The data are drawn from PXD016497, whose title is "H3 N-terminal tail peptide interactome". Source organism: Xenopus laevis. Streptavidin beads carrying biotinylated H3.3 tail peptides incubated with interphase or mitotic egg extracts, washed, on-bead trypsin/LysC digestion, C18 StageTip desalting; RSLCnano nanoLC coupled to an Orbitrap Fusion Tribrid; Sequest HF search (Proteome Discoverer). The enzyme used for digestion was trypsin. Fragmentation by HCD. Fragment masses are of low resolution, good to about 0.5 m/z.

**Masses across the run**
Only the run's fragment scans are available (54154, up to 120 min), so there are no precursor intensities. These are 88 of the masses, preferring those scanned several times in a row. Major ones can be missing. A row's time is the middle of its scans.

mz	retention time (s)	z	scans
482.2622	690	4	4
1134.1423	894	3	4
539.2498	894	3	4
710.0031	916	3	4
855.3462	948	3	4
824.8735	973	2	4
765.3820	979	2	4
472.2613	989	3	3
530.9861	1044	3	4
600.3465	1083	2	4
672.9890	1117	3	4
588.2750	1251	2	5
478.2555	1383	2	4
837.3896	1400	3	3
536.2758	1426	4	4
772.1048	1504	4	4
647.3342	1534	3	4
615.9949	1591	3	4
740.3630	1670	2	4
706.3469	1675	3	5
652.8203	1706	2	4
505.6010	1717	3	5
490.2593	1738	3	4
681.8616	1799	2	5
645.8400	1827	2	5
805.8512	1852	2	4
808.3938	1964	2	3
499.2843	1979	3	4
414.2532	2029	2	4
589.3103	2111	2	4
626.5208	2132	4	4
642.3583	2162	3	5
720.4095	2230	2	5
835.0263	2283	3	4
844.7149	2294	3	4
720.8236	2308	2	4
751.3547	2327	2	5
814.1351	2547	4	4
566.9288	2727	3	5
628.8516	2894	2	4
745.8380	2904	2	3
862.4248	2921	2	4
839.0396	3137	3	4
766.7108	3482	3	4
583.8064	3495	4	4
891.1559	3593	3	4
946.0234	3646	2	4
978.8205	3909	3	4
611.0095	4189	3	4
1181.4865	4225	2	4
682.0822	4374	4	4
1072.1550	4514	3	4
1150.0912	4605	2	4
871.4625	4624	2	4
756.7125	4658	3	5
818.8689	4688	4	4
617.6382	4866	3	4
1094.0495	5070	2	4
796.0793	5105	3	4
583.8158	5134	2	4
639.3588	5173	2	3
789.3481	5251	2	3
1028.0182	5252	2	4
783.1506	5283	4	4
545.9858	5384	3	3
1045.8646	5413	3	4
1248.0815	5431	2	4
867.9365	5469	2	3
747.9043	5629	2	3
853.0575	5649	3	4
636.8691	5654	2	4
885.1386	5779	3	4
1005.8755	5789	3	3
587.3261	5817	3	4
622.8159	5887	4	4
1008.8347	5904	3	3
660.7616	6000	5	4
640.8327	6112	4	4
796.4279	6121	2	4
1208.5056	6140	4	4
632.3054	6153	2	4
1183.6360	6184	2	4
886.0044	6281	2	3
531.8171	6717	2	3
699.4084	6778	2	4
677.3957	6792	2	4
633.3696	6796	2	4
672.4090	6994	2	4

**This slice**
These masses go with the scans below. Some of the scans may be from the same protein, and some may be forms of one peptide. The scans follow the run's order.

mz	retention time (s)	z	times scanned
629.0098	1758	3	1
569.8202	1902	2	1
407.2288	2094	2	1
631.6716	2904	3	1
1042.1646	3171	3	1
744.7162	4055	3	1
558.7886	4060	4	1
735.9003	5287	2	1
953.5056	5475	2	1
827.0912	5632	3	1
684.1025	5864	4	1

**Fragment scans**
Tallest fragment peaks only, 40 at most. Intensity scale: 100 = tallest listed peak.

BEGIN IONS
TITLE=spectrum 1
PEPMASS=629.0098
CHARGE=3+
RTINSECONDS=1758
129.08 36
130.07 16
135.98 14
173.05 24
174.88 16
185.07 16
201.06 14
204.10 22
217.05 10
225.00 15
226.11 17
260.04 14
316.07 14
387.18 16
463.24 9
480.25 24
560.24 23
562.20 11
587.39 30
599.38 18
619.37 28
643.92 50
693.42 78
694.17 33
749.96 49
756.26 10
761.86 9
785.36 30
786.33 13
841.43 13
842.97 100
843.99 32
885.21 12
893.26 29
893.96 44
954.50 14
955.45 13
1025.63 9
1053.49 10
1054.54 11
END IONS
Match: VTDAIVLVDREQGGKER, 99%
Protein: Uridine 5'-monophosphate synthase (umps.L, Q640C3)
Ion assignments: 174.88 y1+, 480.25 y8++, 587.39 y10++, 643.92 y11++, 693.42 y12++, 749.96 y13++, 785.36 y14++, 842.97 y15++, 893.96 y16++, 201.06 b2+, 316.07 b3+, 387.18 b4+, 599.38 b6+, 173.05 a2+

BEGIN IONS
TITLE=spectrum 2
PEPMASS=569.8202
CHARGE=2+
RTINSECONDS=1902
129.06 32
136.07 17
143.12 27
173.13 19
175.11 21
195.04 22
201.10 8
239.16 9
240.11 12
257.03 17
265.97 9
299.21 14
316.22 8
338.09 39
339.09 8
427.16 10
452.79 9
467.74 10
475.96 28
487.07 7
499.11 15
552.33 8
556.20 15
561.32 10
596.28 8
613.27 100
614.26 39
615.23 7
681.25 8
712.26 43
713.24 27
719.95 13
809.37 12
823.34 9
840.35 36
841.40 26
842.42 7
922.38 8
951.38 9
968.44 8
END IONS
Match: GLQQVGGPLNR, 99%
Protein: Uridine 5'-monophosphate synthase (umps.L, Q640C3)
Ion assignments: 175.11 y1+, 499.11 y4+, 556.20 y5+, 613.27 y6+, 712.26 y7+, 840.35 y8+, 968.44 y9+, 299.21 b3+, 427.16 b4+, 596.28 y6-NH3+, 823.34 y8-NH3+, 951.38 y9-NH3+, 143.12 a2+, 614.26 y6+ iso1

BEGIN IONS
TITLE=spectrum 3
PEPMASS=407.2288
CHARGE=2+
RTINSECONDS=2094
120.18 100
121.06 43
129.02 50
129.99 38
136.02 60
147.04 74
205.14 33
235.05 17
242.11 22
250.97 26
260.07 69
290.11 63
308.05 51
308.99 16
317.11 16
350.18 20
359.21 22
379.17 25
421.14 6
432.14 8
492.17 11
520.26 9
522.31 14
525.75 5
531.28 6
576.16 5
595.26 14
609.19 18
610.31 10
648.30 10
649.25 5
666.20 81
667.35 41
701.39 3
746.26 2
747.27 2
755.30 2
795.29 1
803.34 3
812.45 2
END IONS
Match: FGSYVLK, 99%
Protein: Uridine 5'-monophosphate synthase (umps.L, Q640C3)
Ion assignments: 147.04 y1+, 260.07 y2+, 359.21 y3+, 522.31 y4+, 609.19 y5+, 666.20 y6+, 205.14 b2+, 129.02 y1-H2O+, 242.11 y2-H2O+, 648.30 y6-H2O+, 136.02 Y immonium, 610.31 y5+ iso1

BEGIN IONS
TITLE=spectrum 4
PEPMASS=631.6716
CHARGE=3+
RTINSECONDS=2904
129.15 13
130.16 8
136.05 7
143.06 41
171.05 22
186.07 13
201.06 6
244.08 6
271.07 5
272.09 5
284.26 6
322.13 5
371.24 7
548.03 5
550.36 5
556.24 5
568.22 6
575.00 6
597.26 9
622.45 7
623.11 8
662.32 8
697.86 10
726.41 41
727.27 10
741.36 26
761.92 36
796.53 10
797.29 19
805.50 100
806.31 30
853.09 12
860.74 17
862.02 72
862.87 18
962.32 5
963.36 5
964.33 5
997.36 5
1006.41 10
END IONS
Match: GILSAANRLEAAEMYRK, 99%
Protein: Uridine 5'-monophosphate synthase (umps.L, Q640C3)
Ion assignments: 597.26 y4+, 797.29 y6+, 997.36 y8+, 556.24 y9++, 761.92 y13++, 805.50 y14++, 862.02 y15++, 171.05 b2+, 284.26 b3+, 371.24 b4+, 186.07 b4++, 129.15 y1-H2O+, 853.09 y15-H2O++, 143.06 a2+, 726.41 y5+ or y12++, 136.05 Y immonium

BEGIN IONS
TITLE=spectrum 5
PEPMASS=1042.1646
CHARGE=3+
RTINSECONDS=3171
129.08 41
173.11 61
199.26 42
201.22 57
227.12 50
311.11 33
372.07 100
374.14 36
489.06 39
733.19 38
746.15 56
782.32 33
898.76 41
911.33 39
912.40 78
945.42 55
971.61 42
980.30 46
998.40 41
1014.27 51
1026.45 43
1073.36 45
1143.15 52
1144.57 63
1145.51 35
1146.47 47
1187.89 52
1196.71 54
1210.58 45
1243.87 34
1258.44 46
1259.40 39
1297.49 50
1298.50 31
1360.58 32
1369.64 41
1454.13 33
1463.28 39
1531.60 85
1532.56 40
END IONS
Match: TVFGTNITETTGNGTVYASNANEATTHPQK, 90%
Protein: Condensin-2 complex subunit D3-L (ncapd3.L, Q6GN08)
Ion assignments: 372.07 y3+, 782.32 y7+, 911.33 y8+, 1210.58 y11+, 1297.49 y12+, 1531.60 y14+, 980.30 y19++, 1146.47 y22++, 1196.71 y23++, 1360.58 y26++, 201.22 b2+, 733.19 b7+, 1258.44 b25++, 129.08 y1-H2O+, 945.42 b9-H2O+, 173.11 a2+, 1298.50 y12+ iso1, 1532.56 y14+ iso1

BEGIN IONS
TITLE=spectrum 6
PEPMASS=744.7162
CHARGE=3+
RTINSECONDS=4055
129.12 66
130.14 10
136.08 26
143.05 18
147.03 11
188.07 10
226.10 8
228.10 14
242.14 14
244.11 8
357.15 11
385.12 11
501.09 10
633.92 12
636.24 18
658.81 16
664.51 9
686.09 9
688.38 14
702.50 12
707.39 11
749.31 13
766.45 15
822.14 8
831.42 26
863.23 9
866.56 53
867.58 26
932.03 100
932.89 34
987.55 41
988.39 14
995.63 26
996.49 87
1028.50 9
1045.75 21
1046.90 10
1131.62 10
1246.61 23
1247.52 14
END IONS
Match: AAVQMAEQHRDFVIGFISGR, 99%
Protein: Uridine 5'-monophosphate synthase (umps.L, Q640C3)
Ion assignments: 636.24 y6+, 749.31 y7+, 995.63 y9+, 633.92 y11++, 702.50 y12++, 766.45 y13++, 866.56 y15++, 932.03 y16++, 996.49 y17++, 664.51 y17+++, 1045.75 y18++, 143.05 b2+, 242.14 b3+, 501.09 b5+, 822.14 y14-H2O++, 831.42 y8-NH3+ or y14++

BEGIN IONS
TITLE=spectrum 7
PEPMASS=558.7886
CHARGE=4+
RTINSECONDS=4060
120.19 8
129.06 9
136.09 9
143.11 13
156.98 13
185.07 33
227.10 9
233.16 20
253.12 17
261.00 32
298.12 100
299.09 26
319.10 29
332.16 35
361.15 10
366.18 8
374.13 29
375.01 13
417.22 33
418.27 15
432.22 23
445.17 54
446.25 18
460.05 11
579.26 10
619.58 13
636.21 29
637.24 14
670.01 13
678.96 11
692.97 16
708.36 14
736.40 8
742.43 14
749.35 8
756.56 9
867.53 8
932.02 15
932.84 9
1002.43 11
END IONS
Same neutral mass as scan 6, at another charge and at about the same time. The peaks in common include scan 6's b2+, y6+, y7+ and y16++.
Match: AAVQMAEQHRDFVIGFISGR, 90%
Protein: Uridine 5'-monophosphate synthase (umps.L, Q640C3)
Ion assignments: 319.10 y3+, 432.22 y4+, 579.26 y5+, 636.21 y6+, 749.35 y7+, 932.02 y16++, 143.11 b2+, 619.58 b11++, 692.97 b12++, 742.43 b13++, 156.98 y1-H2O+, 120.19 F immonium, 637.24 y6+ iso1

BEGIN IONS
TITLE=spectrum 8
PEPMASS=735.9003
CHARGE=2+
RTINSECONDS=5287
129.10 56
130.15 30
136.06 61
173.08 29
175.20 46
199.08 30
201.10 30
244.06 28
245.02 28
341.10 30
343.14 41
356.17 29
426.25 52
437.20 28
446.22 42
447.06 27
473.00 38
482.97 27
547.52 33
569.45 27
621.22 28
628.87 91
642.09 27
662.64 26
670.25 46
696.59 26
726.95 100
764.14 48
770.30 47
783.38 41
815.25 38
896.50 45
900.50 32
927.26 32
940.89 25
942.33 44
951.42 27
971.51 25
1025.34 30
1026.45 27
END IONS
Match: [Acetyl]-GDREAVLLEALSR, 99%
Protein: Condensin-2 complex subunit D3-L (ncapd3.L, Q6GN08)
Ion assignments: 175.20 y1+, 446.22 y4+, 900.50 y8+, 971.51 y9+, 628.87 y11++, 670.25 b6+, 783.38 b7+, 896.50 b8+, 1025.34 b9+, 244.06 y2-H2O+, 343.14 a3+, 726.95 parent-H2O++

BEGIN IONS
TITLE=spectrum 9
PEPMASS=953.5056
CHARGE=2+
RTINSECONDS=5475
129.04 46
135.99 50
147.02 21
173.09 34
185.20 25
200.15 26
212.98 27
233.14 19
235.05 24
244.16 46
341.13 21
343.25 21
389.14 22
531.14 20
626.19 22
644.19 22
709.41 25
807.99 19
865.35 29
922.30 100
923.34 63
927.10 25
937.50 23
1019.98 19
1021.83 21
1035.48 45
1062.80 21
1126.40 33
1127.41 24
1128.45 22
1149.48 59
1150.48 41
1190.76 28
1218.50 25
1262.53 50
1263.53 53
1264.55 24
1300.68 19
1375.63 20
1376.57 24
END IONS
Match: TAETQLLNIGGVNFSSVR, 99%
Protein: Egg envelope component ZPAX (LOC398158, B7ZQD3)
Ion assignments: 709.41 y6+, 865.35 y8+, 922.30 y9+, 1035.48 y10+, 1149.48 y11+, 1262.53 y12+, 1375.63 y13+, 173.09 b2+, 531.14 b5+, 644.19 b6+, 343.25 y3-H2O+, 626.19 b6-H2O+, 923.34 y9+ iso1, 1150.48 y11+ iso1

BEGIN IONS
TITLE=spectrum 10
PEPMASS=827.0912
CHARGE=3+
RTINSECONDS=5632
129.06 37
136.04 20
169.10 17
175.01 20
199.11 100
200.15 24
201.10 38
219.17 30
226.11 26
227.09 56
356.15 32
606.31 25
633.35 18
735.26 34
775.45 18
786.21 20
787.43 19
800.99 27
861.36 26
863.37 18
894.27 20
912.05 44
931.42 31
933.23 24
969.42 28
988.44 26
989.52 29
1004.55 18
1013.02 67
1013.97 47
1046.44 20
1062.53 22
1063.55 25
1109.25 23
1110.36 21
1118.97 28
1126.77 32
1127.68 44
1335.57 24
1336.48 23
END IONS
Match: IIEVSDTGDTLSSDGKEVLTMLR, 99%
Protein: Condensin-2 complex subunit D3-L (ncapd3.L, Q6GN08)
Ion assignments: 175.01 y1+, 633.35 y5+, 861.36 y7+, 989.52 y8+, 1046.44 y9+, 1335.57 y12+, 775.45 y14++, 912.05 y17++, 969.42 y18++, 1013.02 y19++, 1062.53 y20++, 1126.77 y21++, 227.09 b2+, 356.15 b3+, 800.99 b16-H2O++, 199.11 a2+, 1336.48 y12+ iso1

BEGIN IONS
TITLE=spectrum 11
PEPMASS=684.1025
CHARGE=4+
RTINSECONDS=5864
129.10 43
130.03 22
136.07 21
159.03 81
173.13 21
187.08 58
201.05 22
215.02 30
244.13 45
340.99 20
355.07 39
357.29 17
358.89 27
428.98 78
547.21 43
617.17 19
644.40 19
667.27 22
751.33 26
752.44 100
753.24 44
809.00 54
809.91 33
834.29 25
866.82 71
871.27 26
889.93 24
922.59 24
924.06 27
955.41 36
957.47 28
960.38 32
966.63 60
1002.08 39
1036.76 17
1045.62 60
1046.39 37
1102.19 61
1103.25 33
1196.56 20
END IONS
Match: VGWSTLSASLDLGTDKFGFGFGGTGKK, 90%
Protein: ATP-dependent RNA helicase DDX1 (ddx1, A2VD92)
Ion assignments: 547.21 y6+, 751.33 y8+, 955.41 y10+, 809.00 y16++, 866.82 y17++, 966.63 y19++, 1002.08 y20++, 1045.62 y21++, 1102.19 y22++, 1196.56 y24++, 644.40 b13++, 889.93 b17++, 957.47 y19-H2O++, 871.27 b9-H2O+, 129.10 a2+ or y1-H2O+, 752.44 y15++ or b15++, 159.03 W immonium

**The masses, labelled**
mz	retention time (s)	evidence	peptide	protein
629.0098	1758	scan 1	VTDAIVLVDREQGGKER	umps.L
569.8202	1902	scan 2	GLQQVGGPLNR	umps.L
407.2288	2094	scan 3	FGSYVLK	umps.L
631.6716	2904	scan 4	GILSAANRLEAAEMYRK	umps.L
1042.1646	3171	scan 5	TVFGTNITETTGNGTVYASNANEATTHPQK	ncapd3.L
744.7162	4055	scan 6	AAVQMAEQHRDFVIGFISGR	umps.L
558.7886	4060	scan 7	AAVQMAEQHRDFVIGFISGR	umps.L
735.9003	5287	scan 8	[Acetyl]-GDREAVLLEALSR	ncapd3.L
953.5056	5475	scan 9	TAETQLLNIGGVNFSSVR	Egg envelope component ZPAX (B7ZQD3)
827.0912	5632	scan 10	IIEVSDTGDTLSSDGKEVLTMLR	ncapd3.L
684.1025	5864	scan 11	VGWSTLSASLDLGTDKFGFGFGGTGKK	ddx1

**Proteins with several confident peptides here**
- Scans 1, 2, 3, 4, 6 and 7: 5 peptides of Uridine 5'-monophosphate synthase (umps.L, Q640C3). These scans cover residues 19-25, 142-158, 341-351, 373-392 and 440-456 of its 473 residues.
- Scans 5, 8 and 10: 3 peptides of Condensin-2 complex subunit D3-L (ncapd3.L, Q6GN08). These scans cover residues 2-14, 496-525 and 532-554 of its 1492 residues.